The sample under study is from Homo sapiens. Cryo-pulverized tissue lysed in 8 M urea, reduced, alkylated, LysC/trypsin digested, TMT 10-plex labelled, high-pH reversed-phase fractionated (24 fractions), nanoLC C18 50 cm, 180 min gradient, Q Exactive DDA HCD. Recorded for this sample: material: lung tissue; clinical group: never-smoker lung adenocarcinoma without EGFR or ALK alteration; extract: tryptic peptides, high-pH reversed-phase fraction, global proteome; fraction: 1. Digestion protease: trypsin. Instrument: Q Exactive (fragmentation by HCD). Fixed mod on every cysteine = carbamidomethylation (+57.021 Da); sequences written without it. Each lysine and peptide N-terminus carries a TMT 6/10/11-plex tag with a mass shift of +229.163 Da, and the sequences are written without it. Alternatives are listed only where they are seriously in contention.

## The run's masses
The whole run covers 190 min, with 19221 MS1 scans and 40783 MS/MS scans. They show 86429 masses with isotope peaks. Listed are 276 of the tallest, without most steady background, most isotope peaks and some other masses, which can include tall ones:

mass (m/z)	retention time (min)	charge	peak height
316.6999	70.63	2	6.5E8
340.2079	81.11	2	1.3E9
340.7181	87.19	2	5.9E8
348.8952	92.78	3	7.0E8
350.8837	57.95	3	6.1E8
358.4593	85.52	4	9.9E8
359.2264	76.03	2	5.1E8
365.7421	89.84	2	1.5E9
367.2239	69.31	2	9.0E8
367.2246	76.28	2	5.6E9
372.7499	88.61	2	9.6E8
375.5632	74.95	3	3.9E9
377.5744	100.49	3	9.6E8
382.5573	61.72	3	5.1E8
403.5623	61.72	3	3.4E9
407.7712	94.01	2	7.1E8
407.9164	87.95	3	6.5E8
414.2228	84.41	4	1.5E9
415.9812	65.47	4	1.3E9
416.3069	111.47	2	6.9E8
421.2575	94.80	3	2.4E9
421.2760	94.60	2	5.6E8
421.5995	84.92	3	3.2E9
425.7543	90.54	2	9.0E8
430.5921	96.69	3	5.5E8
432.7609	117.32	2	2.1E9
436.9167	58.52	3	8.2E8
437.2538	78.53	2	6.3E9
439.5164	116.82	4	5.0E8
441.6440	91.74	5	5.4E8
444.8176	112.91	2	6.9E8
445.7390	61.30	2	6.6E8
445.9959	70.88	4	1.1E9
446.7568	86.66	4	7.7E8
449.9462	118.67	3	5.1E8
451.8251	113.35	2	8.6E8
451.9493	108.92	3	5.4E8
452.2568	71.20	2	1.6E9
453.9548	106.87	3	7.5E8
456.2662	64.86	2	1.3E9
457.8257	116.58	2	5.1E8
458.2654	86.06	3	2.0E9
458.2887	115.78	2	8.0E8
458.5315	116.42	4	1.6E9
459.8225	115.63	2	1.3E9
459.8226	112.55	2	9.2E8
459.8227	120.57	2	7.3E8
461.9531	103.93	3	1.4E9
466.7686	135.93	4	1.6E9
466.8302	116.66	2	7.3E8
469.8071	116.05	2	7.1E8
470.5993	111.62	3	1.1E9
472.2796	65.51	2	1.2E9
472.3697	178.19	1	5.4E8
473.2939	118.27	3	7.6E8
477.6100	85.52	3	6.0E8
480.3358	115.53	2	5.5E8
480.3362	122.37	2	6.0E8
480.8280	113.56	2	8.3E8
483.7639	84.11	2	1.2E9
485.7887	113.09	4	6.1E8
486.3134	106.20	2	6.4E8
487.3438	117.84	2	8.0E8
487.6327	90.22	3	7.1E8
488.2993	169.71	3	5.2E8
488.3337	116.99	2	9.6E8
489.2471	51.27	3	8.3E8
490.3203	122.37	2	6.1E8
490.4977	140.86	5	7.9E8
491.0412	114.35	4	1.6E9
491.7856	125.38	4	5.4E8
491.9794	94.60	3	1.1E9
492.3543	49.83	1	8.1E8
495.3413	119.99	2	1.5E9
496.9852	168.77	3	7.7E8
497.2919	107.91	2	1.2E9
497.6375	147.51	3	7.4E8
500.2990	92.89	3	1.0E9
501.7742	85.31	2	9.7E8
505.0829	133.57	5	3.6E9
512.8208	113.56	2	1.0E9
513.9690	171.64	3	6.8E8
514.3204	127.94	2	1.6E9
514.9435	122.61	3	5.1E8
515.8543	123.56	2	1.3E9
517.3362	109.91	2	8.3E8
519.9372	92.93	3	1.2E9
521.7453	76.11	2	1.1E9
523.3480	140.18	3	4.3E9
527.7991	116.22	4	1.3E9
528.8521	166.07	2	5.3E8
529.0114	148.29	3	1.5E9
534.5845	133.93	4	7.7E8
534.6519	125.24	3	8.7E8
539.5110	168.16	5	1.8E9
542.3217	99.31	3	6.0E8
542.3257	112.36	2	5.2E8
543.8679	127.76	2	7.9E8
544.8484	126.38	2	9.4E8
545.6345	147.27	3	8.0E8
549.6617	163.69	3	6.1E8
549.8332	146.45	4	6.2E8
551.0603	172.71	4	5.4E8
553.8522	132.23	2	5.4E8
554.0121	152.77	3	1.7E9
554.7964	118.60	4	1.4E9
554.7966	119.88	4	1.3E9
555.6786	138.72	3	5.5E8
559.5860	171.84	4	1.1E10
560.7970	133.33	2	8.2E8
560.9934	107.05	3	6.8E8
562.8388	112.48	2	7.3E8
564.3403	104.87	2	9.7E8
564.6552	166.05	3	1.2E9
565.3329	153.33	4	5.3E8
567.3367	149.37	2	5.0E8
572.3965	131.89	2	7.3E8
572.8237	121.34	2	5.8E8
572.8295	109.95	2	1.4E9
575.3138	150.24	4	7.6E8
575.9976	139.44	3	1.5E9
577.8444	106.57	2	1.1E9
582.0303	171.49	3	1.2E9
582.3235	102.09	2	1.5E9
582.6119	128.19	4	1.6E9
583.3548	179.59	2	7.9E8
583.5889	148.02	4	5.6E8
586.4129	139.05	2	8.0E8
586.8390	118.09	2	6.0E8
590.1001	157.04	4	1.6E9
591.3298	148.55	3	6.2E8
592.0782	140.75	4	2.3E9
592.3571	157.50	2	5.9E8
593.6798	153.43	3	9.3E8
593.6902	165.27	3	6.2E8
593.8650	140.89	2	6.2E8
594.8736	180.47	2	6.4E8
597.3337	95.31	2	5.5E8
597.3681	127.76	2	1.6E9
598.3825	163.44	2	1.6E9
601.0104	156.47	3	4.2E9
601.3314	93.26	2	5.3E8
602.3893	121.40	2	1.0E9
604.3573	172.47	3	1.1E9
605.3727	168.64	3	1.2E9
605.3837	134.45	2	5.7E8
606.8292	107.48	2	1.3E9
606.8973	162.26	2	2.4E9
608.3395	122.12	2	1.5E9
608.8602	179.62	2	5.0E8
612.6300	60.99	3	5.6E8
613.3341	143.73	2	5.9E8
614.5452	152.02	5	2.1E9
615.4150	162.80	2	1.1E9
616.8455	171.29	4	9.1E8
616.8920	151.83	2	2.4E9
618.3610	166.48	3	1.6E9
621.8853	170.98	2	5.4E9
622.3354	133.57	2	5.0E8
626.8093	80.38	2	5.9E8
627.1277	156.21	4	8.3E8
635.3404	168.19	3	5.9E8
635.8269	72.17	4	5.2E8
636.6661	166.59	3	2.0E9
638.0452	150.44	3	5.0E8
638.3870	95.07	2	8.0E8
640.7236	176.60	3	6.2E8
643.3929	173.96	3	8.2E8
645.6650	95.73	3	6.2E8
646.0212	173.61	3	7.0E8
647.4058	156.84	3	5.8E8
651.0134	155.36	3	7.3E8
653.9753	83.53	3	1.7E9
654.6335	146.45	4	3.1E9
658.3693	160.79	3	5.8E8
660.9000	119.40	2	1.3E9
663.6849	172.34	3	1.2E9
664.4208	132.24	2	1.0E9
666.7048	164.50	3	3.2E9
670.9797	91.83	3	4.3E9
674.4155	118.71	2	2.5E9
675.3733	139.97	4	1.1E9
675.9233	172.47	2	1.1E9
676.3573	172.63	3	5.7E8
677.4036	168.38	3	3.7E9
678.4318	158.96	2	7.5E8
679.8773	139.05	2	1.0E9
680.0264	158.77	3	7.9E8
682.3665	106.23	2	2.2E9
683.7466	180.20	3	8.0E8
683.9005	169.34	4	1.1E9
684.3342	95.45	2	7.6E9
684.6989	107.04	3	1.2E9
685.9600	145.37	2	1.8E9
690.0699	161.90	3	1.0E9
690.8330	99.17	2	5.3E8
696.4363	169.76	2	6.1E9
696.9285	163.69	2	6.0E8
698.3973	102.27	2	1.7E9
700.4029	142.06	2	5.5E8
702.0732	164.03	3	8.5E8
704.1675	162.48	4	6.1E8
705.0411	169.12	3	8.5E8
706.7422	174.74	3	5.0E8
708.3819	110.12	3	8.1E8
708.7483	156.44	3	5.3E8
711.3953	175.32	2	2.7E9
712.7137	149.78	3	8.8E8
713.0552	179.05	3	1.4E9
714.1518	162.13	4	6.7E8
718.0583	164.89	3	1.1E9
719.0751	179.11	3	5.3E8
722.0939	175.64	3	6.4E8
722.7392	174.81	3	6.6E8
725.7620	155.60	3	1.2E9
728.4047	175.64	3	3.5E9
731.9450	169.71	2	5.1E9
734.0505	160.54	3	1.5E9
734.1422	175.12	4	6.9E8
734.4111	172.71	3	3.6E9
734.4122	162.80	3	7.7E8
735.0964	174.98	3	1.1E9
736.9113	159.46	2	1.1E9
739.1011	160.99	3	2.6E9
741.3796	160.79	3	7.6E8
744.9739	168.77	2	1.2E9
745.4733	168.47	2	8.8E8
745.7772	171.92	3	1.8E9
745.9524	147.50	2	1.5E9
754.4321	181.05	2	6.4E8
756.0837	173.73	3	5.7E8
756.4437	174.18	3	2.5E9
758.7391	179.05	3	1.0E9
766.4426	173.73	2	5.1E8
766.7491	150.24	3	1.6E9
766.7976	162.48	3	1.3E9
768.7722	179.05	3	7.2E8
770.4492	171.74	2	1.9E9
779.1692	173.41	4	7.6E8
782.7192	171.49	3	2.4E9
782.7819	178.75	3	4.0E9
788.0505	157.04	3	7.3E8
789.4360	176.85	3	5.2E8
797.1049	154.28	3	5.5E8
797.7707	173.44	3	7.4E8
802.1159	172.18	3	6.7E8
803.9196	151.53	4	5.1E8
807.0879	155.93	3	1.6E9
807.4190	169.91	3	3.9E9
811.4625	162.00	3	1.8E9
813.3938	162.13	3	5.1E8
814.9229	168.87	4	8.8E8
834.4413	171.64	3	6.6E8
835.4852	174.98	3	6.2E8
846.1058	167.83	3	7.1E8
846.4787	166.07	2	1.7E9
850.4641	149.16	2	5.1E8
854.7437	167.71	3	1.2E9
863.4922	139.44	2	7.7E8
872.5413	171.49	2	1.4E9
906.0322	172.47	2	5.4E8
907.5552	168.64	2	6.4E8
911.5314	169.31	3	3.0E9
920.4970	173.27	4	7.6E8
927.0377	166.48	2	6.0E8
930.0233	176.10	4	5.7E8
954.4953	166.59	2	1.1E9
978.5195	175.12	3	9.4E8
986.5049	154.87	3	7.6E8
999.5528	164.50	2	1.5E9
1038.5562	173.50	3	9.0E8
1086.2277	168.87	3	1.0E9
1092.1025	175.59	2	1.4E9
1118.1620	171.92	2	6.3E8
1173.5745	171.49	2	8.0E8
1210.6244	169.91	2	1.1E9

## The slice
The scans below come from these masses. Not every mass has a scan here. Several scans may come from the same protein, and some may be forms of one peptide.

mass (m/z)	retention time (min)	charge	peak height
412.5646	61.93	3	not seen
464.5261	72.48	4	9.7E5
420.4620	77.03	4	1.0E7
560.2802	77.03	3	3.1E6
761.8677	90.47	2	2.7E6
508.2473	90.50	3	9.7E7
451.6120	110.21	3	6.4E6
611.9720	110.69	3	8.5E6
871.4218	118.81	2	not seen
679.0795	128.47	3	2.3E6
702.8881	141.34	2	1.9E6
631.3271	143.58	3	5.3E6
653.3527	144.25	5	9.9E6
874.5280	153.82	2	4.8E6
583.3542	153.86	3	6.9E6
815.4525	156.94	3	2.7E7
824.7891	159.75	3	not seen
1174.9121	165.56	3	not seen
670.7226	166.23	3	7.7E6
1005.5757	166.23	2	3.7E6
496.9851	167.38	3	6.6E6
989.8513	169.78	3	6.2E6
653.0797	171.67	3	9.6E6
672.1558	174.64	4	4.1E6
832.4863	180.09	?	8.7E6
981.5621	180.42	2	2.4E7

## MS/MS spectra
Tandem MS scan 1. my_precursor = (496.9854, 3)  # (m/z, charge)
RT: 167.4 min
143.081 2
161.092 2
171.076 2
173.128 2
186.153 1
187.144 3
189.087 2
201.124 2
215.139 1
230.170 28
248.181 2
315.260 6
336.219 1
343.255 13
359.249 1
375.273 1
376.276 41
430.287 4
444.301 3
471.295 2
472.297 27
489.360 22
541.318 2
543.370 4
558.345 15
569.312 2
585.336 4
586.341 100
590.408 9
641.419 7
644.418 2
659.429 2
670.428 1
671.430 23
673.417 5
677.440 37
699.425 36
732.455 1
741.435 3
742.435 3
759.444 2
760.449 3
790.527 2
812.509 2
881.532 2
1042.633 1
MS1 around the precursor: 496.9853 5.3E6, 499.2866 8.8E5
Possible peptides:
1. IENLISTLK (65%)
2. LENIISTLK (35%)
Protein: Dystonin (DST, Q03001) (or a close relative)
Fragment annotation (top candidate): {"161.092": "internal ST-28", "171.076": "internal ST-18", "173.128": "internal IS-28", "187.144": "internal TL-28", "189.087": "internal ST", "201.124": "internal IS", "215.139": "internal TL", "230.170": "tag ion", "315.260": "a1", "343.255": "b1", "359.249": "y1-17", "376.276": "y1", "444.301": "a2", "472.297": "b2", "489.360": "y2", "558.345": "a3", "569.312": "b3-17", "586.341": "b3", "590.408": "y3", "659.429": "y4-18", "671.430": "a4", "677.440": "y4", "699.425": "b4", "790.527": "y5", "812.509": "b5", "881.532": "b6-18"}

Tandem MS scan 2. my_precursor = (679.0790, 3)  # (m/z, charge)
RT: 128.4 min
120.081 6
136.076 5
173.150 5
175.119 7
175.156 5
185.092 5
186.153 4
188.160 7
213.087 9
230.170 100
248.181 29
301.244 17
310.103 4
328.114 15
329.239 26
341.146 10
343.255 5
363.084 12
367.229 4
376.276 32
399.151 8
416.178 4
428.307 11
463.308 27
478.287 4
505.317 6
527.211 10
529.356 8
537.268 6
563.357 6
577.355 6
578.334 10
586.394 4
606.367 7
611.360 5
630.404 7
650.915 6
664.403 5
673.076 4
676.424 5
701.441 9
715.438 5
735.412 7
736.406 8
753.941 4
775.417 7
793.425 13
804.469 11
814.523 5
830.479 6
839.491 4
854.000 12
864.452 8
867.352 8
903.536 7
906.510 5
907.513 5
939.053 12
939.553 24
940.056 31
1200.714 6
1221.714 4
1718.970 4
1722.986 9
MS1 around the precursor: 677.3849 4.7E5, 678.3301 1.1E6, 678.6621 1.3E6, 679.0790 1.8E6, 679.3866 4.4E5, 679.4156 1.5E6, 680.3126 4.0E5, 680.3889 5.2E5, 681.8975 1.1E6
Possible peptides:
1. VVTTAIKEETEK (99%)
Protein: Dystonin (DST, Q03001)
Fragment annotation: {"230.170": "tag ion", "301.244": "a1", "329.239": "b1", "376.276": "y1", "428.307": "b2", "505.317": "y2", "529.356": "b3", "586.394": "b7^2+", "606.367": "y3", "611.360": "y6^2+", "630.404": "b4", "650.915": "b8^2+", "673.076": "parent-18^3+", "701.441": "b5", "715.438": "b9^2+", "735.412": "y4", "753.941": "y9^2+", "804.469": "y10^2+", "814.523": "b6", "830.479": "b11^2+", "854.000": "y11^2+", "864.452": "y5", "1221.714": "y6"}

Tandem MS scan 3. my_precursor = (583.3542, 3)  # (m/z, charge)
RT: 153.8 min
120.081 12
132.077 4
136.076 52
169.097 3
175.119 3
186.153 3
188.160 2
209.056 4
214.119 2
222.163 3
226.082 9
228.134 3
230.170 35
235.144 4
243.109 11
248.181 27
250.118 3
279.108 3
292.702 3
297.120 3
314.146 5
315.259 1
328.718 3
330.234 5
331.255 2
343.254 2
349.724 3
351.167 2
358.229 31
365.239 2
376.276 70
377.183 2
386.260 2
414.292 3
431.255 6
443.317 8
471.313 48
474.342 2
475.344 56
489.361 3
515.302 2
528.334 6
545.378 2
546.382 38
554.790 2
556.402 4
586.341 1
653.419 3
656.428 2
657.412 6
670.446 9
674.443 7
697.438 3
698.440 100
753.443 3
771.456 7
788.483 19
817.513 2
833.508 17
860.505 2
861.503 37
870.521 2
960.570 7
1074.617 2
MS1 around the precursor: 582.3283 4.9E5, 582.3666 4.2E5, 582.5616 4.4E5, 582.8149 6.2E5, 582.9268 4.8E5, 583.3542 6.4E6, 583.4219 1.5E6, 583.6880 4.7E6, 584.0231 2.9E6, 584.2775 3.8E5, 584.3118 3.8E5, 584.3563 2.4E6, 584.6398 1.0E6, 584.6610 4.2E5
Possible peptides:
1. QILNYVNQAVK (99%)
Protein: Rho guanine nucleotide exchange factor 12 (ARHGEF12, Q9NZN5)
Fragment annotation: {"136.076": "Imm-Y", "214.119": "internal VN", "228.134": "internal LN", "230.170": "tag ion", "243.109": "internal NQ", "314.146": "internal NQA", "330.234": "a1", "358.229": "b1", "376.276": "y1", "377.183": "internal NYV", "443.317": "a2", "471.313": "b2", "475.344": "y2", "546.382": "y3", "556.402": "a3", "656.428": "y4-18", "657.412": "y4-17", "670.446": "a4", "674.443": "y4", "698.440": "b4", "771.456": "y5-17", "788.483": "y5", "833.508": "a5", "861.503": "b5", "870.521": "y6-17", "960.570": "b6", "1074.617": "b7"}

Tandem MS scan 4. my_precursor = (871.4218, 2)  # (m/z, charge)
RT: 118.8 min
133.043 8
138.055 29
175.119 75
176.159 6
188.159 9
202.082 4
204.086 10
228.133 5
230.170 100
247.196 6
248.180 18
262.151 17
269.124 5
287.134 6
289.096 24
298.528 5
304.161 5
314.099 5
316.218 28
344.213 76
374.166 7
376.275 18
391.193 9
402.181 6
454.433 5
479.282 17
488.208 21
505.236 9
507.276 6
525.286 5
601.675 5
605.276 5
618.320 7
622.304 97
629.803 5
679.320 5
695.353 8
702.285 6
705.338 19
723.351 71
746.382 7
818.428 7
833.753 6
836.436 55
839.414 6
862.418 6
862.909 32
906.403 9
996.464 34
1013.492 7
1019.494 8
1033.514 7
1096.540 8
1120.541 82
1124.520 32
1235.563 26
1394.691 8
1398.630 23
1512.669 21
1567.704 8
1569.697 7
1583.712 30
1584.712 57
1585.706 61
Possible peptides:
1. NYDTICQINSER (99%)
Protein: Dystonin (DST, Q03001)
Fragment annotation: {"133.043": "Imm-C(cam)", "175.119": "y1", "202.082": "internal NS", "228.133": "internal IN", "230.170": "tag ion", "287.134": "y2-17", "289.096": "internal CQ", "304.161": "y2", "316.218": "a1", "344.213": "b1", "374.166": "y3-17", "391.193": "y3", "402.181": "internal ICQ", "479.282": "a2", "488.208": "y4-17", "505.236": "y4", "507.276": "b2", "605.276": "b3-17", "618.320": "y5", "622.304": "b3", "695.353": "a4", "705.338": "b4-18", "723.351": "b4", "746.382": "y6", "818.428": "b5-18", "836.436": "b5", "862.418": "parent-18^2+", "862.909": "parent-17^2+", "906.403": "y7", "996.464": "b6", "1019.494": "y8", "1120.541": "y9", "1124.520": "b7", "1235.563": "y10", "1398.630": "y11"}

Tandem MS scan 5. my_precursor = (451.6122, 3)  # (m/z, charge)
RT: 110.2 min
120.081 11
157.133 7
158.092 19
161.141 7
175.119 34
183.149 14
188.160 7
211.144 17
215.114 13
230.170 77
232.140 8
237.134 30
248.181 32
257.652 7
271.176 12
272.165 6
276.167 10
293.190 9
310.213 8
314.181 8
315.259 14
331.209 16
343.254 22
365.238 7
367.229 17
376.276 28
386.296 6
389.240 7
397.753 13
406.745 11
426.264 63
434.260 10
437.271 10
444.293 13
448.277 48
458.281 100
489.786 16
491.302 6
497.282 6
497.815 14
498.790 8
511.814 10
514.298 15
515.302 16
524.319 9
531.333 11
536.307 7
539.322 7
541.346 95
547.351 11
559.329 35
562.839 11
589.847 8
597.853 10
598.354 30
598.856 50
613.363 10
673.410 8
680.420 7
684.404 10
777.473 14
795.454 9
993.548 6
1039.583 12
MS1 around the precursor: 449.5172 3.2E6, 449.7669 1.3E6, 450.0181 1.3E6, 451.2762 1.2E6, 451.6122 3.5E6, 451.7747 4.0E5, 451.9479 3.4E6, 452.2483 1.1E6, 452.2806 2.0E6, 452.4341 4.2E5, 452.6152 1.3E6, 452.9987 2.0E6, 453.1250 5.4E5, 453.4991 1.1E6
Possible peptides:
1. IDTPRPLVGR (99%)
Protein: Serine/threonine-protein kinase mTOR (MTOR, P42345)
Fragment annotation: {"158.092": "y1-17", "175.119": "y1", "183.149": "internal PL-28", "211.144": "internal PL", "215.114": "y2-17", "230.170": "tag ion", "232.140": "y2", "271.176": "y5^2+", "310.213": "internal PLV", "314.181": "y3-17", "315.259": "a1", "331.209": "y3", "343.254": "b1", "389.240": "y7-17^2+", "397.753": "y7^2+", "406.745": "b5^2+", "444.293": "y4", "448.277": "y8^2+", "458.281": "b2", "497.282": "y9-17^2+", "511.814": "b7^2+", "524.319": "y5-17", "531.333": "a3", "541.346": "y5", "559.329": "b3", "680.420": "y6-17", "777.473": "y7-17", "795.454": "b5-17", "993.548": "y9-17"}

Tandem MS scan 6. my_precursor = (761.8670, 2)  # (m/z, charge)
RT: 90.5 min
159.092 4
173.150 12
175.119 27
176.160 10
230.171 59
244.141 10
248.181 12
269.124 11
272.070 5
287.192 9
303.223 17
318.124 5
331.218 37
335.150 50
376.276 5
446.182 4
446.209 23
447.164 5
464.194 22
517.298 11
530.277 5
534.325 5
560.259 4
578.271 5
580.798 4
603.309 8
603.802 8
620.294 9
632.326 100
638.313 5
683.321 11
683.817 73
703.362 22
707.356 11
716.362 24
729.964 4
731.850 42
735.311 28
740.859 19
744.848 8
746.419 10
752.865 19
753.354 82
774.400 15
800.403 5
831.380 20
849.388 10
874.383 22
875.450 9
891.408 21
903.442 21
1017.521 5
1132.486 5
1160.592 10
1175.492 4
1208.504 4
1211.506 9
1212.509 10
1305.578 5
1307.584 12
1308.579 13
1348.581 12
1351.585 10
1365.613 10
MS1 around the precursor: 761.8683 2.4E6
Possible peptides:
1. TWDAAERECR (99%)
Protein: Versican core protein (VCAN, P13611)
Fragment annotation: {"159.092": "Imm-W", "175.119": "y1", "230.171": "tag ion", "303.223": "a1", "318.124": "y2-17", "331.218": "b1", "335.150": "y2", "446.182": "y3-18", "446.209": "y7^2+", "447.164": "y3-17", "464.194": "y3", "517.298": "b2", "530.277": "b7^2+", "620.294": "y4", "632.326": "b3", "703.362": "b4", "752.865": "parent-18^2+", "753.354": "parent-17^2+", "774.400": "b5", "874.383": "y7-17", "875.450": "a6", "891.408": "y7", "903.442": "b6", "1175.492": "y9-17"}

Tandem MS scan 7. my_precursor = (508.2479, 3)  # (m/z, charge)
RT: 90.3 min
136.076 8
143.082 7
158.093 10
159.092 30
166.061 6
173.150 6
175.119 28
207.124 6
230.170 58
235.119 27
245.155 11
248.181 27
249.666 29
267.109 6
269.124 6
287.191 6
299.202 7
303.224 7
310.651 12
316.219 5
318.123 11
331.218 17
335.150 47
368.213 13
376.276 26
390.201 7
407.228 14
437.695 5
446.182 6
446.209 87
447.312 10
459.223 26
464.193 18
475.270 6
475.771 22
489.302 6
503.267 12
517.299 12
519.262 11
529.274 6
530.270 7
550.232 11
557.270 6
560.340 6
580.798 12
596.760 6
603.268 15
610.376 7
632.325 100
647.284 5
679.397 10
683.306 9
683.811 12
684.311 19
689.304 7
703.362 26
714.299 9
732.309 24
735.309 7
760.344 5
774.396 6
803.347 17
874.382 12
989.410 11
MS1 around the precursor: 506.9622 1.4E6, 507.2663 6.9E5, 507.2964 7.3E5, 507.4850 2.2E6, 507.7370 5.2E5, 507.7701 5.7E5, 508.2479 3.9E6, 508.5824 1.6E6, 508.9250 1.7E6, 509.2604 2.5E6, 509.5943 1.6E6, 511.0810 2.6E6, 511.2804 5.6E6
The same neutral mass as scan 6, in a different charge state and at about the same time. Shared peaks include scan 6's b3, b4, b5, b7^2+, y1, y2, y3 and y7^2+.
Possible peptides:
1. TWDAAERECR (99%)
Protein: Versican core protein (VCAN, P13611)
Fragment annotation: {"143.082": "internal AA", "158.093": "y1-17", "159.092": "Imm-W", "175.119": "y1", "230.170": "tag ion", "303.224": "a1", "310.651": "y4^2+", "318.123": "y2-17", "331.218": "b1", "335.150": "y2", "437.695": "y7-17^2+", "446.182": "y3-18", "446.209": "y7^2+", "464.193": "y3", "489.302": "a2", "517.299": "b2", "530.270": "b7^2+", "596.760": "y9^2+", "603.268": "y4-17", "632.325": "b3", "703.362": "b4", "732.309": "y5-17", "774.396": "b5", "803.347": "y6-17", "874.382": "y7-17", "989.410": "y8-17"}

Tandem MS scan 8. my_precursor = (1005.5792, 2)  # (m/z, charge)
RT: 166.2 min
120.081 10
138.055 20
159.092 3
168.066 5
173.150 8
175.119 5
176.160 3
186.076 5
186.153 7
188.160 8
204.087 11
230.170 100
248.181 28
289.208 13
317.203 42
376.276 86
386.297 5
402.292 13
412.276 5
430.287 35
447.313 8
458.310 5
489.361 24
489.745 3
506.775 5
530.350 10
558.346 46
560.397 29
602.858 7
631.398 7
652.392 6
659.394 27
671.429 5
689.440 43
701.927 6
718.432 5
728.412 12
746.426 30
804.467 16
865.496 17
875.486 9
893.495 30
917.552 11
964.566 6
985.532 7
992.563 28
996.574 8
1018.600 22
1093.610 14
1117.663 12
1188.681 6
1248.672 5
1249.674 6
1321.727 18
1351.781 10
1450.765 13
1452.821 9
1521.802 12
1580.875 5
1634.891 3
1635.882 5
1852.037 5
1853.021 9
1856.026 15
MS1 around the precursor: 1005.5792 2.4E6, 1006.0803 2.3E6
Possible peptides:
1. SLQTSFVTLDEAIK (99%)
Protein: V-type proton ATPase subunit D (ATP6V1D, Q9Y5K8)
Fragment annotation: {"120.081": "Imm-F", "230.170": "tag ion", "289.208": "a1", "317.203": "b1", "376.276": "y1", "402.292": "a2", "412.276": "b2-18", "430.287": "b2", "489.361": "y2", "530.350": "a3", "558.346": "b3", "560.397": "y3", "631.398": "a4", "659.394": "b4", "671.429": "y4-18", "689.440": "y4", "718.432": "a5", "728.412": "b5-18", "746.426": "b5", "804.467": "y5", "865.496": "a6", "875.486": "b6-18", "893.495": "b6", "917.552": "y6", "964.566": "a7", "992.563": "b7", "996.574": "parent-18^2+", "1018.600": "y7", "1093.610": "b8", "1117.663": "y8", "1188.681": "b9-18", "1321.727": "b10", "1351.781": "y10", "1450.765": "b11", "1452.821": "y11", "1521.802": "b12", "1580.875": "y12", "1634.891": "b13", "1635.882": "b13 isotope"}

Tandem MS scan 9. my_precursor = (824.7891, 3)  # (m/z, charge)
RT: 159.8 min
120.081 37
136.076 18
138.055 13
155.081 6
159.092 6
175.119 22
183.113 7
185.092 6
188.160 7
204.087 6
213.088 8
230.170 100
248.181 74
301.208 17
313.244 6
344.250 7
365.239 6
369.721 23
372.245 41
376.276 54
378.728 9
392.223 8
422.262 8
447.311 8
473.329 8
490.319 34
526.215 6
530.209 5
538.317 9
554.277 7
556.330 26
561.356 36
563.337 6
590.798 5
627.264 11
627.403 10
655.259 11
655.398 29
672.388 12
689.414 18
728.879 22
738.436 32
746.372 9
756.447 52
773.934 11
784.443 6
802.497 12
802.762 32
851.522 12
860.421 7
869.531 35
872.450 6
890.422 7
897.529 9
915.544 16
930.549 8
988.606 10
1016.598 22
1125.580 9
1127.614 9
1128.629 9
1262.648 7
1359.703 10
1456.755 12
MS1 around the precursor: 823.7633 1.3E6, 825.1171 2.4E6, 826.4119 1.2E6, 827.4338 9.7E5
Possible peptides:
1. AAPSVTLFPPS[Formyl]SEELQANK (45%)
2. AAPSVTLFPPSS[Formyl]EELQANK (45%)
Protein: Immunoglobulin lambda constant 2 (IGLC2, P0DOY2) (or a close relative)
Fragment annotation (top candidate): {"120.081": "Imm-F", "185.092": "internal PS", "213.088": "internal PS[Formyl]", "230.170": "tag ion", "301.208": "b1", "344.250": "a2", "372.245": "b2", "376.276": "y1", "490.319": "y2", "526.215": "internal PPS[Formyl]SE", "538.317": "b4-18", "556.330": "b4", "561.356": "y3", "627.403": "a5", "655.259": "internal PPS[Formyl]SEE", "655.398": "b5", "672.388": "y4-17", "689.414": "y4", "728.879": "y11^2+", "738.436": "b6-18", "756.447": "b6", "802.497": "y5", "851.522": "b7-18", "869.531": "b7", "988.606": "a8", "1016.598": "b8", "1262.648": "y9", "1359.703": "y10", "1456.755": "y11"}

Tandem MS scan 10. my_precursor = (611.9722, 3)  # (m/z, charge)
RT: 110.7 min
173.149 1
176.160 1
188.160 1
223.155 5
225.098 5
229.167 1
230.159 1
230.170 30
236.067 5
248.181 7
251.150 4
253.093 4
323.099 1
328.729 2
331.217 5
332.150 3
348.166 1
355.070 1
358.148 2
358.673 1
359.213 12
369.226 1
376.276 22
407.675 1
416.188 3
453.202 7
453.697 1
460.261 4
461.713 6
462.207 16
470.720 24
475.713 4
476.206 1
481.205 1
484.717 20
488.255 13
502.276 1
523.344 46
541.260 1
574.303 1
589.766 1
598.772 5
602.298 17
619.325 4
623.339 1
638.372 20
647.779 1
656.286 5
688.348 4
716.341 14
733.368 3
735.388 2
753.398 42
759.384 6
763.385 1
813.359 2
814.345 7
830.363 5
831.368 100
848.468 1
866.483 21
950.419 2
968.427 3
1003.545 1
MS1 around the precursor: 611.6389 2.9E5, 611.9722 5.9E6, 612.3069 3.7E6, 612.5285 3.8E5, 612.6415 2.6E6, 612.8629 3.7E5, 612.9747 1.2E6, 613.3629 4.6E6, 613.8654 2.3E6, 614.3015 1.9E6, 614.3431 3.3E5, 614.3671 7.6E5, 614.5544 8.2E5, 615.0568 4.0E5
Possible peptides:
1. EENNDHLDDFK (99%)
Protein: Ubiquitin carboxyl-terminal hydrolase 8 (USP8, P40818)
Fragment annotation: {"223.155": "internal HL-28", "225.098": "internal DH-28", "230.170": "tag ion", "251.150": "internal HL", "253.093": "internal DH", "331.217": "a1", "359.213": "b1", "376.276": "y1", "460.261": "a2", "475.713": "b6-18^2+", "476.206": "b6-17^2+", "481.205": "internal DHLD", "484.717": "b6^2+", "488.255": "b2", "502.276": "y6^2+", "523.344": "y2", "541.260": "b7^2+", "574.303": "a3", "589.766": "b8-18^2+", "598.772": "b8^2+", "602.298": "b3", "638.372": "y3", "647.779": "b9-17^2+", "656.286": "b9^2+", "688.348": "a4", "716.341": "b4", "735.388": "y4-18", "753.398": "y4", "813.359": "b5-18", "814.345": "b5-17", "831.368": "b5", "848.468": "y5-18", "866.483": "y5", "950.419": "b6-18", "968.427": "b6", "1003.545": "y6"}

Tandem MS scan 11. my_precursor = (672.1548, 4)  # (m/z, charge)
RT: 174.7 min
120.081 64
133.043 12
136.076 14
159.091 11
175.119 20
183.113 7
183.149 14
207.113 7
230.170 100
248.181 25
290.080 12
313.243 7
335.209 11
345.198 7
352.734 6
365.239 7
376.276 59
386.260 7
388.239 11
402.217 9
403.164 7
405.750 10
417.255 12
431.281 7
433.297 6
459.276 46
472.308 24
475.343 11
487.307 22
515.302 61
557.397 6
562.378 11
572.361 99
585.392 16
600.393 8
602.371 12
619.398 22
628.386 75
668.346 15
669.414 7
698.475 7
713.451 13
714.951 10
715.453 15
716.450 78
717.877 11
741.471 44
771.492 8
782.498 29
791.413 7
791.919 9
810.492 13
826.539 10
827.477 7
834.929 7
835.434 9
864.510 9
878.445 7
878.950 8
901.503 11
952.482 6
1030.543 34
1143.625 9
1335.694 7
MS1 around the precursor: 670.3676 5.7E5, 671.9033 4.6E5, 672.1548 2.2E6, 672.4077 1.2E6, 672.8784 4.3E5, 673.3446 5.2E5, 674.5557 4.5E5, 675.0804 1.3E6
Possible peptides:
1. DGIILCELINKLQPGSVK picked at isotope +1 (99%)
Protein: Calponin-3 (CNN3, Q15417)
Fragment annotation: {"133.043": "Imm-C(cam)", "230.170": "tag ion", "345.198": "b1", "376.276": "y1", "402.217": "b2", "403.164": "internal LCE", "475.343": "y2", "487.307": "a3", "515.302": "b3", "562.378": "y3", "585.392": "internal INK", "600.393": "a4", "602.371": "y4-17", "619.398": "y4", "628.386": "b4", "698.475": "internal LINK", "713.451": "internal NKLQ", "714.951": "y9^2+", "715.453": "y9^2+ isotope", "716.450": "y5", "741.471": "b5", "771.492": "y10^2+", "827.477": "y6-17", "864.510": "b11^2+", "901.503": "b6", "1030.543": "b7", "1143.625": "b8"}

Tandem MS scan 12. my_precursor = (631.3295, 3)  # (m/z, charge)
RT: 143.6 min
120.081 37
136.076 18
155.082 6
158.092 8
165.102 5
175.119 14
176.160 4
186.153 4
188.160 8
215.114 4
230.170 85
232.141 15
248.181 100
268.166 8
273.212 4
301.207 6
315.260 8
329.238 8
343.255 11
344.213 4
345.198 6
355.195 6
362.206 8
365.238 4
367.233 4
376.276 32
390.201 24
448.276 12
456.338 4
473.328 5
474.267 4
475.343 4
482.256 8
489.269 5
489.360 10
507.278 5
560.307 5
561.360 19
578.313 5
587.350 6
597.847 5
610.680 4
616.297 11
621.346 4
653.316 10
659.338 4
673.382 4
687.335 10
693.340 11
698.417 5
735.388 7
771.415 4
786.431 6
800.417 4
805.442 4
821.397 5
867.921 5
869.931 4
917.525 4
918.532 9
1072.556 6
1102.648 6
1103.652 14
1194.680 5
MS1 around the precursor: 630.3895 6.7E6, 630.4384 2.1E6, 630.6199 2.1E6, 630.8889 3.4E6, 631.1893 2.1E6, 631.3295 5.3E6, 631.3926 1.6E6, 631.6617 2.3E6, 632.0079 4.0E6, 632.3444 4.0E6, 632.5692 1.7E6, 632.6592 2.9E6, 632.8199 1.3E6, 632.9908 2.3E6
Possible peptides:
1. VCACNTVRDILEGR (80%)
Protein: Integrator complex subunit 8 (INTS8, Q75QN2), if the peptide is right
Fragment annotation: {"158.092": "y1-17", "175.119": "y1", "215.114": "y2-17", "230.170": "tag ion", "232.141": "y2", "329.238": "b1", "474.267": "y4", "489.269": "b2", "560.307": "b3", "578.313": "y10-17^2+", "587.350": "y5", "653.316": "b9^2+"}

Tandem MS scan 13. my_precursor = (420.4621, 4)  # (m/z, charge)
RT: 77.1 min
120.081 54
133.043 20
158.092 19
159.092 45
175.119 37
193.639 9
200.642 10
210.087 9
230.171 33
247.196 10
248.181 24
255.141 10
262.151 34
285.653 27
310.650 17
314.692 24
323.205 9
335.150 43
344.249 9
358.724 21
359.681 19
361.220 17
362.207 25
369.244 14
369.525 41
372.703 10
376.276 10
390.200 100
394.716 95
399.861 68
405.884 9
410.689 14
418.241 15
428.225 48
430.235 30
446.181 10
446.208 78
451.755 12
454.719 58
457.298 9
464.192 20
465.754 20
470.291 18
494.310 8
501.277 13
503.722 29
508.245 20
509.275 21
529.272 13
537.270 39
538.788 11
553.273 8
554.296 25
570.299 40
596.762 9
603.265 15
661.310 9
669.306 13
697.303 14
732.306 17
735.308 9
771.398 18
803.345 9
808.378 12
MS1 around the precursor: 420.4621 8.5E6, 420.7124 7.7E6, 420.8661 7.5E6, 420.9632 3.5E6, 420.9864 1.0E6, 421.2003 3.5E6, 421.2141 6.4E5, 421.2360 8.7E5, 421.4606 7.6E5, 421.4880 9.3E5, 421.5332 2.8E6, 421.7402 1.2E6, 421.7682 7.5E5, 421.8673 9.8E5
Compared with scan 7, the neutral mass is about 156.10 Da heavier. Shared peaks include that scan's y1, y2, y3, y4^2+, y7^2+ and y9^2+.
Possible peptides:
1. RTWDAAERECR (99%)
Protein: Versican core protein (VCAN, P13611)
Fragment annotation: {"133.043": "Imm-C(cam)", "158.092": "y1-17", "159.092": "Imm-W", "175.119": "y1", "193.639": "b1^2+", "230.171": "tag ion", "310.650": "y4^2+", "335.150": "y2", "394.716": "b4^2+", "405.884": "b8^3+", "410.689": "y6^2+", "428.225": "internal AAER", "430.235": "b5^2+", "446.181": "y3-18", "446.208": "y7^2+", "464.192": "y3", "465.754": "b6^2+", "470.291": "b2-17", "503.722": "y8^2+", "596.762": "y9^2+", "603.265": "y4-17", "732.306": "y5-17", "771.398": "b4-17", "803.345": "y6-17"}

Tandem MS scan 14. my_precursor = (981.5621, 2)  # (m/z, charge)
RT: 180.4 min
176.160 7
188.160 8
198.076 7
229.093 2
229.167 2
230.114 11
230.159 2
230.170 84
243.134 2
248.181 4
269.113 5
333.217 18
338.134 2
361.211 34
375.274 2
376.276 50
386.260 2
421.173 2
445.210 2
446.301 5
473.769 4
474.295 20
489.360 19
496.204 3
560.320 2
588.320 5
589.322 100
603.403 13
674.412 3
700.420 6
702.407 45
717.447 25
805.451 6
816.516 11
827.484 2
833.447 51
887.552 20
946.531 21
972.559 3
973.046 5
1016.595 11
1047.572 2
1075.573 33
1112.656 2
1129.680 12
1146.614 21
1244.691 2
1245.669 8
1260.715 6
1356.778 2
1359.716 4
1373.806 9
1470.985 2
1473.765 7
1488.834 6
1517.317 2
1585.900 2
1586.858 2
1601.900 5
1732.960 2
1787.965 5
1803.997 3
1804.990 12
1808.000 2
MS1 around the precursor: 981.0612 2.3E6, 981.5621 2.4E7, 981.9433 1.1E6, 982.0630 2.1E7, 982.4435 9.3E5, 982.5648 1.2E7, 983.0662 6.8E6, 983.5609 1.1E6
Possible peptides:
1. MLDLMLEAVNNIK (99%)
Protein: Polypeptide N-acetylgalactosaminyltransferase 3 (GALNT3, Q14435)
Fragment annotation: {"229.093": "internal NN", "230.170": "tag ion", "243.134": "internal LE", "333.217": "a1", "361.211": "b1", "376.276": "y1", "445.210": "internal MLEA", "446.301": "a2", "474.295": "b2", "489.360": "y2", "589.322": "b3", "603.403": "y3", "674.412": "a4", "700.420": "y4-17", "702.407": "b4", "717.447": "y4", "805.451": "a5", "816.516": "y5", "833.447": "b5", "887.552": "y6", "946.531": "b6", "972.559": "parent-18^2+", "973.046": "parent-17^2+", "1016.595": "y7", "1047.572": "a7", "1075.573": "b7", "1112.656": "y8-17", "1129.680": "y8", "1146.614": "b8", "1245.669": "b9", "1260.715": "y9", "1356.778": "y10-17", "1359.716": "b10", "1373.806": "y10", "1473.765": "b11", "1488.834": "y11", "1586.858": "b12"}

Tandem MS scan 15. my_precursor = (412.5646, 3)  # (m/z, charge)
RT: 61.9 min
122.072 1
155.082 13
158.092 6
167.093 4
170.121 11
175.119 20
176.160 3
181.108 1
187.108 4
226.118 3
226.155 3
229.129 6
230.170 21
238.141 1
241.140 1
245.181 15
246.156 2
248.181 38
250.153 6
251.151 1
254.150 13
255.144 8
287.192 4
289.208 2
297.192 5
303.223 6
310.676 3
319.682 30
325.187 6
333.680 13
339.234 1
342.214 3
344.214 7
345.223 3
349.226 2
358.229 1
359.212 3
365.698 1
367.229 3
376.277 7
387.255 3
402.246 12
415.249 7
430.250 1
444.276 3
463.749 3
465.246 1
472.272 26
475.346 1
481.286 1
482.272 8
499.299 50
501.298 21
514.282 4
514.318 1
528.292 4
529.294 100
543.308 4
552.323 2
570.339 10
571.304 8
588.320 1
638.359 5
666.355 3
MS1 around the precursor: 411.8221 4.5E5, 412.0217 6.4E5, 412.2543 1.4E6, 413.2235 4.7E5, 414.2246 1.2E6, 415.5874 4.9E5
Possible peptides:
1. MSAFAGLGPR (90%)
Protein: Collagen alpha-1(II) chain (COL2A1, P02458)
Fragment annotation: {"158.092": "y1-17", "175.119": "y1", "230.170": "tag ion", "250.153": "y5^2+", "255.144": "y2-17", "325.187": "internal GLGP", "359.212": "y7^2+", "482.272": "y5-17", "499.299": "y5", "570.339": "y6", "638.359": "a4", "666.355": "b4"}

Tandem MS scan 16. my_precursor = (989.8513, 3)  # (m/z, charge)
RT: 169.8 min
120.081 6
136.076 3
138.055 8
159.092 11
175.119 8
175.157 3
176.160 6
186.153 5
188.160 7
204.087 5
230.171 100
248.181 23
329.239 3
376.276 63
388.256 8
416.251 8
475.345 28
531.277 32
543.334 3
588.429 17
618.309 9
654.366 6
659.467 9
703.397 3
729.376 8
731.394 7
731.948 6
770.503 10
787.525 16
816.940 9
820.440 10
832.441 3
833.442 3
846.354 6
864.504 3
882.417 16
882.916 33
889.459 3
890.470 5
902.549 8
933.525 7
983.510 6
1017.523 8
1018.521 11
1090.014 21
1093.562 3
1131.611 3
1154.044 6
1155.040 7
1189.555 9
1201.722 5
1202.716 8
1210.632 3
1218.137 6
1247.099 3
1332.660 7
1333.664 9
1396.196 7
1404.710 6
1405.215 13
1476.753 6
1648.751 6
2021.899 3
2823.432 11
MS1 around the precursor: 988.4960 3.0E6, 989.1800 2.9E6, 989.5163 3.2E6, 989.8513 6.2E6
Possible peptides:
1. WDSLTGQLSDRCDWIDQAIVK picked at isotope +3 (95%)
Protein: Dystonin (DST, Q03001)
Fragment annotation: {"159.092": "Imm-W", "230.171": "tag ion", "376.276": "y1", "388.256": "a1", "416.251": "b1", "475.345": "y2", "531.277": "b2", "588.429": "y3", "618.309": "b3", "659.467": "y4", "703.397": "a4", "731.394": "b4", "770.503": "y5-17", "787.525": "y5", "816.940": "y11^2+", "832.441": "b5", "833.442": "b5 isotope", "882.417": "b13^2+", "882.916": "b13^2+ isotope", "889.459": "b6", "890.470": "b6 isotope", "902.549": "y6", "1017.523": "b7", "1018.521": "b7 isotope", "1201.722": "y8", "1202.716": "y8 isotope", "1332.660": "b10", "1333.664": "b10 isotope"}

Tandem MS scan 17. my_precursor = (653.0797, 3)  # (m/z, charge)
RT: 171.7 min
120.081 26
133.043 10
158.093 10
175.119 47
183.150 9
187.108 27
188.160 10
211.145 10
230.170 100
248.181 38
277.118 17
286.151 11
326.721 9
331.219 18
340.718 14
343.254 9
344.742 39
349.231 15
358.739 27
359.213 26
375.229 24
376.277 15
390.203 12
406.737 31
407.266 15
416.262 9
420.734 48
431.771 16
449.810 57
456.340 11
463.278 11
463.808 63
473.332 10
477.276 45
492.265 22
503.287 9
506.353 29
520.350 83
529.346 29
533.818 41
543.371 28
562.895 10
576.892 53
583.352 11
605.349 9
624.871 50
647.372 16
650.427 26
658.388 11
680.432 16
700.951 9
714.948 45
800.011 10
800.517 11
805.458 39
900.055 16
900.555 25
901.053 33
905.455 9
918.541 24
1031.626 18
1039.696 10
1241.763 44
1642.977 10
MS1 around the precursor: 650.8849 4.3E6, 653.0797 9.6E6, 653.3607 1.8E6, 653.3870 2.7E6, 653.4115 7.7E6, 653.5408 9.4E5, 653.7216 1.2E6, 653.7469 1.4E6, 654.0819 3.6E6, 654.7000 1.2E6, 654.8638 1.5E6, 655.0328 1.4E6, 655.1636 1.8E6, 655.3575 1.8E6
Possible peptides:
1. EKPLLIFEILQR (99%)
Protein: RNA polymerase II-associated protein 3 (RPAP3, Q9H6T3)
Fragment annotation: {"120.081": "Imm-F", "158.093": "y1-17", "175.119": "y1", "183.150": "internal PL-28", "211.145": "internal PL", "230.170": "tag ion", "277.118": "internal FE", "286.151": "y2-17", "331.219": "a1", "358.739": "b2^2+", "359.213": "b1", "390.203": "internal IFE", "407.266": "b3^2+", "416.262": "y3", "463.808": "b4^2+", "503.287": "internal LIFE", "520.350": "b5^2+", "529.346": "y4", "576.892": "b6^2+", "650.427": "b7^2+", "658.388": "y5", "714.948": "b8^2+", "800.011": "y11^2+", "800.517": "y11^2+ isotope", "805.458": "y6", "918.541": "y7", "1031.626": "y8", "1039.696": "b5", "1241.763": "y10"}

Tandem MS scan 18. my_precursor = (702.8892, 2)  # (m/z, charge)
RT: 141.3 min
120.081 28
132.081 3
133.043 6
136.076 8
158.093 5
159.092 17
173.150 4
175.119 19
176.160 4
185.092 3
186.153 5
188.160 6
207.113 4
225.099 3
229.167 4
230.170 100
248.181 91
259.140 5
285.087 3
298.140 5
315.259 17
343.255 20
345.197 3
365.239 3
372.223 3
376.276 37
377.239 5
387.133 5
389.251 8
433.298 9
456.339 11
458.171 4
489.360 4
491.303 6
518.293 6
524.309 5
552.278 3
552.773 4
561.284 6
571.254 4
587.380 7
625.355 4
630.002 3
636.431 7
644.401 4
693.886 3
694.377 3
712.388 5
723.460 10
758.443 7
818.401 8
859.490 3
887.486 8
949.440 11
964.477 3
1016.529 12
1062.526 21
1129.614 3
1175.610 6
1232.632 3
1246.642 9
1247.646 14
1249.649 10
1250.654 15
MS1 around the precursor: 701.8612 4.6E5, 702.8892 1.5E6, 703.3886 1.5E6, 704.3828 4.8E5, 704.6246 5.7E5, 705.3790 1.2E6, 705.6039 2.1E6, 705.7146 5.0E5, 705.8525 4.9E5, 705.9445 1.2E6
Possible peptides:
1. ILMGNEELTR (99%)
Protein: THO complex subunit 1 (THOC1, Q96FV9)
Fragment annotation: {"158.093": "y1-17", "175.119": "y1", "230.170": "tag ion", "259.140": "y2-17", "315.259": "a1", "343.255": "b1", "372.223": "y3-17", "389.251": "y3", "456.339": "b2", "518.293": "y4", "587.380": "b3", "644.401": "b4", "693.886": "parent-18^2+", "694.377": "parent-17^2+", "758.443": "b5", "818.401": "y7", "859.490": "a6", "887.486": "b6", "949.440": "y8", "1016.529": "b7", "1062.526": "y9", "1129.614": "b8"}

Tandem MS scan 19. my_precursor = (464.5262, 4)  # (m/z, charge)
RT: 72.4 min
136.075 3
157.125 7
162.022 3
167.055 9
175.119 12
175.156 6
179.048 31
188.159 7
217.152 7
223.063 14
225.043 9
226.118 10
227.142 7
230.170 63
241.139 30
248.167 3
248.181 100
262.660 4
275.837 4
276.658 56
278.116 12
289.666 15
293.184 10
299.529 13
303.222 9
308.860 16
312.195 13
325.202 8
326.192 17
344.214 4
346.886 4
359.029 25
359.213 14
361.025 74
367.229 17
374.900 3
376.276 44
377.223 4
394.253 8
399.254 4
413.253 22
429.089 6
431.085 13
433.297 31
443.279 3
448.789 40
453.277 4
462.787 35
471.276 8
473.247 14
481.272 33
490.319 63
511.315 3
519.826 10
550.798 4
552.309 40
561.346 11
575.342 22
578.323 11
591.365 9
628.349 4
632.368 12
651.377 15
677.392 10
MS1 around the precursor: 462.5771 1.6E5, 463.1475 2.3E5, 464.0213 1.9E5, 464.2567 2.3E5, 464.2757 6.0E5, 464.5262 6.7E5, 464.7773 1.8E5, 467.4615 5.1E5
Possible peptides: not identified

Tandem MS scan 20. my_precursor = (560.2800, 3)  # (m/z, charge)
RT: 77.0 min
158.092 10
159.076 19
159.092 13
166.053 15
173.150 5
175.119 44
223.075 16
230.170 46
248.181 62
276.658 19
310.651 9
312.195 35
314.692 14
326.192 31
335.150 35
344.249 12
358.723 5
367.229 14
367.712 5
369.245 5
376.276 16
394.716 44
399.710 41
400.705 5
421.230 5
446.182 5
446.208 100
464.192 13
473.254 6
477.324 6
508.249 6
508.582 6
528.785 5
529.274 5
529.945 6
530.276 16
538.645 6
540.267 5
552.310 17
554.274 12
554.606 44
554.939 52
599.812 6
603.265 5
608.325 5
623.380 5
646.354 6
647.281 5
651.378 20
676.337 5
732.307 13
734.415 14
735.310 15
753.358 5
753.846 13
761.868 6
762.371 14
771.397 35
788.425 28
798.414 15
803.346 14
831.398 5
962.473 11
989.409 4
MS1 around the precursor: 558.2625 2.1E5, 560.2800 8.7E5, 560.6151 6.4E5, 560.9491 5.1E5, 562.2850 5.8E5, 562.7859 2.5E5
Same neutral mass as scan 13, in a different charge state and at about the same time. The peaks in common include that scan's b4^2+, y1, y2, y3, y4^2+ and y7^2+.
Possible peptides:
1. RTWDAAERECR (99%)
Protein: Versican core protein (VCAN, P13611)
Fragment annotation: {"158.092": "y1-17", "159.092": "Imm-W", "175.119": "y1", "230.170": "tag ion", "310.651": "y4^2+", "335.150": "y2", "394.716": "b4^2+", "421.230": "b5-18^2+", "446.182": "y3-18", "446.208": "y7^2+", "464.192": "y3", "530.276": "b7^2+", "554.274": "parent-18^3+", "554.606": "parent-17^3+", "554.939": "parent-17^3+ isotope", "599.812": "b8-17^2+", "603.265": "y4-17", "608.325": "b8^2+", "647.281": "y10^2+", "732.307": "y5-17", "771.397": "b4-17", "788.425": "b4", "803.346": "y6-17", "989.409": "y8-17"}

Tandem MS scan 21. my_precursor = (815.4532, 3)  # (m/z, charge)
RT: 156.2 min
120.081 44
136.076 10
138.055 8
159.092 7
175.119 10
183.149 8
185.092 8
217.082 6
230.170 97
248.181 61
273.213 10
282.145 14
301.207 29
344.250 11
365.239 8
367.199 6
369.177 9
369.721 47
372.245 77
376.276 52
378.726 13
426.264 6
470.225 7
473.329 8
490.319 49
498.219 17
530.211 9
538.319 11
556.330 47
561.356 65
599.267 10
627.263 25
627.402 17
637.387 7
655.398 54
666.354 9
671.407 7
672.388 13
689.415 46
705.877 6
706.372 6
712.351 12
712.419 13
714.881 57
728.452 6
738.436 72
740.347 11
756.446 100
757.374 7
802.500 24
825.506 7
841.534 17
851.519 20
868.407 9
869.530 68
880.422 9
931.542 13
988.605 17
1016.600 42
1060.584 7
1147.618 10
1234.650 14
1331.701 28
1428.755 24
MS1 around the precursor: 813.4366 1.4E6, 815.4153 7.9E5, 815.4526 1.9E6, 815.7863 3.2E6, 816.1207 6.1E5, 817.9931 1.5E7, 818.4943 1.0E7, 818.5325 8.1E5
Possible peptides:
1. AAPSVTLFPPSSEELQANK (99%)
Protein: Immunoglobulin lambda constant 2 (IGLC2, P0DOY2) (or a close relative)
Fragment annotation: {"120.081": "Imm-F", "185.092": "internal PS", "217.082": "internal SE", "230.170": "tag ion", "273.213": "a1", "282.145": "internal PPS", "301.207": "b1", "344.250": "a2", "369.177": "internal PPSS", "372.245": "b2", "376.276": "y1", "490.319": "y2", "498.219": "internal PPSSE", "530.211": "internal PSSEE", "538.319": "b4-18", "556.330": "b4", "561.356": "y3", "627.263": "internal PPSSEE", "627.402": "a5", "637.387": "b5-18", "655.398": "b5", "666.354": "y10^2+", "671.407": "y4-18", "672.388": "y4-17", "689.415": "y4", "705.877": "y11-18^2+", "706.372": "y11-17^2+", "714.881": "y11^2+", "728.452": "a6", "738.436": "b6-18", "756.446": "b6", "802.500": "y5", "841.534": "a7", "851.519": "b7-18", "869.530": "b7", "931.542": "y6", "988.605": "a8", "1016.600": "b8", "1060.584": "y7", "1147.618": "y8", "1234.650": "y9", "1331.701": "y10", "1428.755": "y11"}

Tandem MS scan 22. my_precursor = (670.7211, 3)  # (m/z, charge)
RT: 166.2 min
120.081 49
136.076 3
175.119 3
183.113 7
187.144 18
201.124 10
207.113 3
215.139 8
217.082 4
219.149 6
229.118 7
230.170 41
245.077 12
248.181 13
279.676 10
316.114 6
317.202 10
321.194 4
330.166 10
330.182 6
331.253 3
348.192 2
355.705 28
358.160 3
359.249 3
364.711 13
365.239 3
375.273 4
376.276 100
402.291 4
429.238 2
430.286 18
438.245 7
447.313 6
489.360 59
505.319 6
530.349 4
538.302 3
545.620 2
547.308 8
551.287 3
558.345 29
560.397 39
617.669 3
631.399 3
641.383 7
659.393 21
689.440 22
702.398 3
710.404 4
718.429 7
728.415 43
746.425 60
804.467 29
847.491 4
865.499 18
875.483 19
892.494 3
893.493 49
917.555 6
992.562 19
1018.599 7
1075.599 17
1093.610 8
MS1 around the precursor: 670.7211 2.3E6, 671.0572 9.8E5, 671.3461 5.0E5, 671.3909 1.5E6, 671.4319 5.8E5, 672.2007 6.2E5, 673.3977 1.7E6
Same neutral mass as scan 8, at another charge and at about the same time. Shared peaks include scan 8's b8, y1, y2, y3, y4, y5, y6 and y7.
Possible peptides:
1. SLQTSFVTLDEAIK (99%)
Protein: V-type proton ATPase subunit D (ATP6V1D, Q9Y5K8)
Fragment annotation: {"120.081": "Imm-F", "183.113": "internal VT-18", "187.144": "internal TL-28", "201.124": "internal VT", "215.139": "internal TL", "217.082": "internal DE-28", "229.118": "internal LD", "230.170": "tag ion", "245.077": "internal DE", "316.114": "internal DEA", "317.202": "b1", "330.166": "internal TLD", "330.182": "internal FVT-18", "348.192": "internal FVT", "358.160": "internal LDE", "359.249": "y1-17", "376.276": "y1", "402.291": "a2", "429.238": "internal VTLD", "430.286": "b2", "489.360": "y2", "530.349": "a3", "558.345": "b3", "560.397": "y3", "631.399": "a4", "641.383": "b4-18", "659.393": "b4", "689.440": "y4", "718.429": "a5", "728.415": "b5-18", "746.425": "b5", "804.467": "y5", "847.491": "y13^2+", "865.499": "a6", "875.483": "b6-18", "893.493": "b6", "917.555": "y6", "992.562": "b7", "1018.599": "y7", "1075.599": "b8-18", "1093.610": "b8"}

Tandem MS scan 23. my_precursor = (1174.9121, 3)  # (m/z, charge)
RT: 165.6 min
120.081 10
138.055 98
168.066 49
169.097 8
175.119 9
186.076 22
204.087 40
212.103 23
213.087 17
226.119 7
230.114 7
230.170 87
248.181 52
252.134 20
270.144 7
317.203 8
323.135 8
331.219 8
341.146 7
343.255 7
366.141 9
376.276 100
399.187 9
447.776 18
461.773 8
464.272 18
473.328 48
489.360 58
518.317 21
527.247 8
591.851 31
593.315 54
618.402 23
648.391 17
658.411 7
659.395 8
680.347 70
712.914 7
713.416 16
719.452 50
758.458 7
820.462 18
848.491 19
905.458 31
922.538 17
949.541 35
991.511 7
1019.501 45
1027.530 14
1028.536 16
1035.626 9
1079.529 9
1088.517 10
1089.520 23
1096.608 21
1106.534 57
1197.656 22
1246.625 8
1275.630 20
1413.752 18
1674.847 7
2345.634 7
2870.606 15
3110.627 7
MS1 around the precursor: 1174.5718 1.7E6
Possible peptides:
1. SFESPQNSPATEQ[Deamidated]TIFDSQTFTETELK picked at isotope +1 (45%)
2. SFESPQNSPATEQTIFDSQ[Deamidated]TFTETELK picked at isotope +1 (30%)
3. SFESPQNSPATEQTIFDSQTFTETELK picked at isotope +2 (15%)
Protein: Versican core protein (VCAN, P13611)
Fragment annotation (top candidate): {"120.081": "Imm-F", "169.097": "internal PA", "212.103": "internal QT-18", "226.119": "internal PQ", "230.114": "internal QT", "230.170": "tag ion", "252.134": "internal PAT-18", "270.144": "internal PAT", "317.203": "b1", "376.276": "y1", "399.187": "internal PATE", "464.272": "b2", "489.360": "y2", "593.315": "b3", "618.402": "y3", "680.347": "b4", "719.452": "y4", "848.491": "y5", "905.458": "b6", "949.541": "y6", "991.511": "a7", "1019.501": "b7", "1088.517": "b8-18", "1089.520": "b8-18 isotope", "1096.608": "y7", "1106.534": "b8", "1197.656": "y8", "1674.847": "y12"}

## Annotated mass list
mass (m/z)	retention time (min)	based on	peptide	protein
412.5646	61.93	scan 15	MSAFAGLGPR	COL2A1
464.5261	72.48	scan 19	no label	-
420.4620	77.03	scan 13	RTWDAAERECR	VCAN
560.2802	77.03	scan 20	RTWDAAERECR	VCAN
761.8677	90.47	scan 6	TWDAAERECR	VCAN
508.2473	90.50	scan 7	TWDAAERECR	VCAN
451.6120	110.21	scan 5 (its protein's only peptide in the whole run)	IDTPRPLVGR	MTOR (rests on one peptide)
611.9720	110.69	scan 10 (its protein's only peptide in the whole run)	EENNDHLDDFK	USP8 (rests on one peptide)
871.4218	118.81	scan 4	NYDTICQINSER	DST
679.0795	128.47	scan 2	VVTTAIKEETEK	DST
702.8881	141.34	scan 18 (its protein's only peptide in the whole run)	ILMGNEELTR	THOC1 (rests on one peptide)
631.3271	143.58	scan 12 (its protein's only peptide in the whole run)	VCACNTVRDILEGR (uncertain)	INTS8, if the peptide is right (rests on one peptide)
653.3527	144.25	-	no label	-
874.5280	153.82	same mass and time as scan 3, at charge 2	QILNYVNQAVK	ARHGEF12
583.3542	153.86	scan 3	QILNYVNQAVK	ARHGEF12
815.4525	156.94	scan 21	AAPSVTLFPPSSEELQANK	IGLC2 (or a close relative)
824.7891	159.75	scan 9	AAPSVTLFPPS[Formyl]SEELQANK (site uncertain)	IGLC2 (or a close relative)
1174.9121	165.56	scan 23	SFESPQNSPATEQ[Deamidated]TIFDSQTFTETELK picked at isotope +1 (uncertain)	VCAN
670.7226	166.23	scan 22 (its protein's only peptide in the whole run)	SLQTSFVTLDEAIK	ATP6V1D (rests on one peptide)
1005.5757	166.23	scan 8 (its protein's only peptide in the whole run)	SLQTSFVTLDEAIK	ATP6V1D (rests on one peptide)
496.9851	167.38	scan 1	IENLISTLK (I or L uncertain)	DST (or a close relative)
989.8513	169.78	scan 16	WDSLTGQLSDRCDWIDQAIVK picked at isotope +3	DST
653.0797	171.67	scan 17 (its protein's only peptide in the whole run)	EKPLLIFEILQR	RPAP3 (rests on one peptide)
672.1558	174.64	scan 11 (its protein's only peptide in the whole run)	DGIILCELINKLQPGSVK picked at isotope +1	CNN3 (rests on one peptide)
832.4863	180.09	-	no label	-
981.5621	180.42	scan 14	MLDLMLEAVNNIK	GALNT3

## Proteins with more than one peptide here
- Scans 1, 2, 4 and 16: 4 peptides of Dystonin (DST, Q03001). These scans cover residues 1208-1216, 3754-3765, 4717-4737 and 5917-5928 of its 7570 residues. 1 of the peptides could also come from a close relative.
- Scans 6, 7, 13, 20 and 23: 3 peptides of Versican core protein (VCAN, P13611). These scans cover residues 2125-2151 and 3188-3198 of its 3396 residues.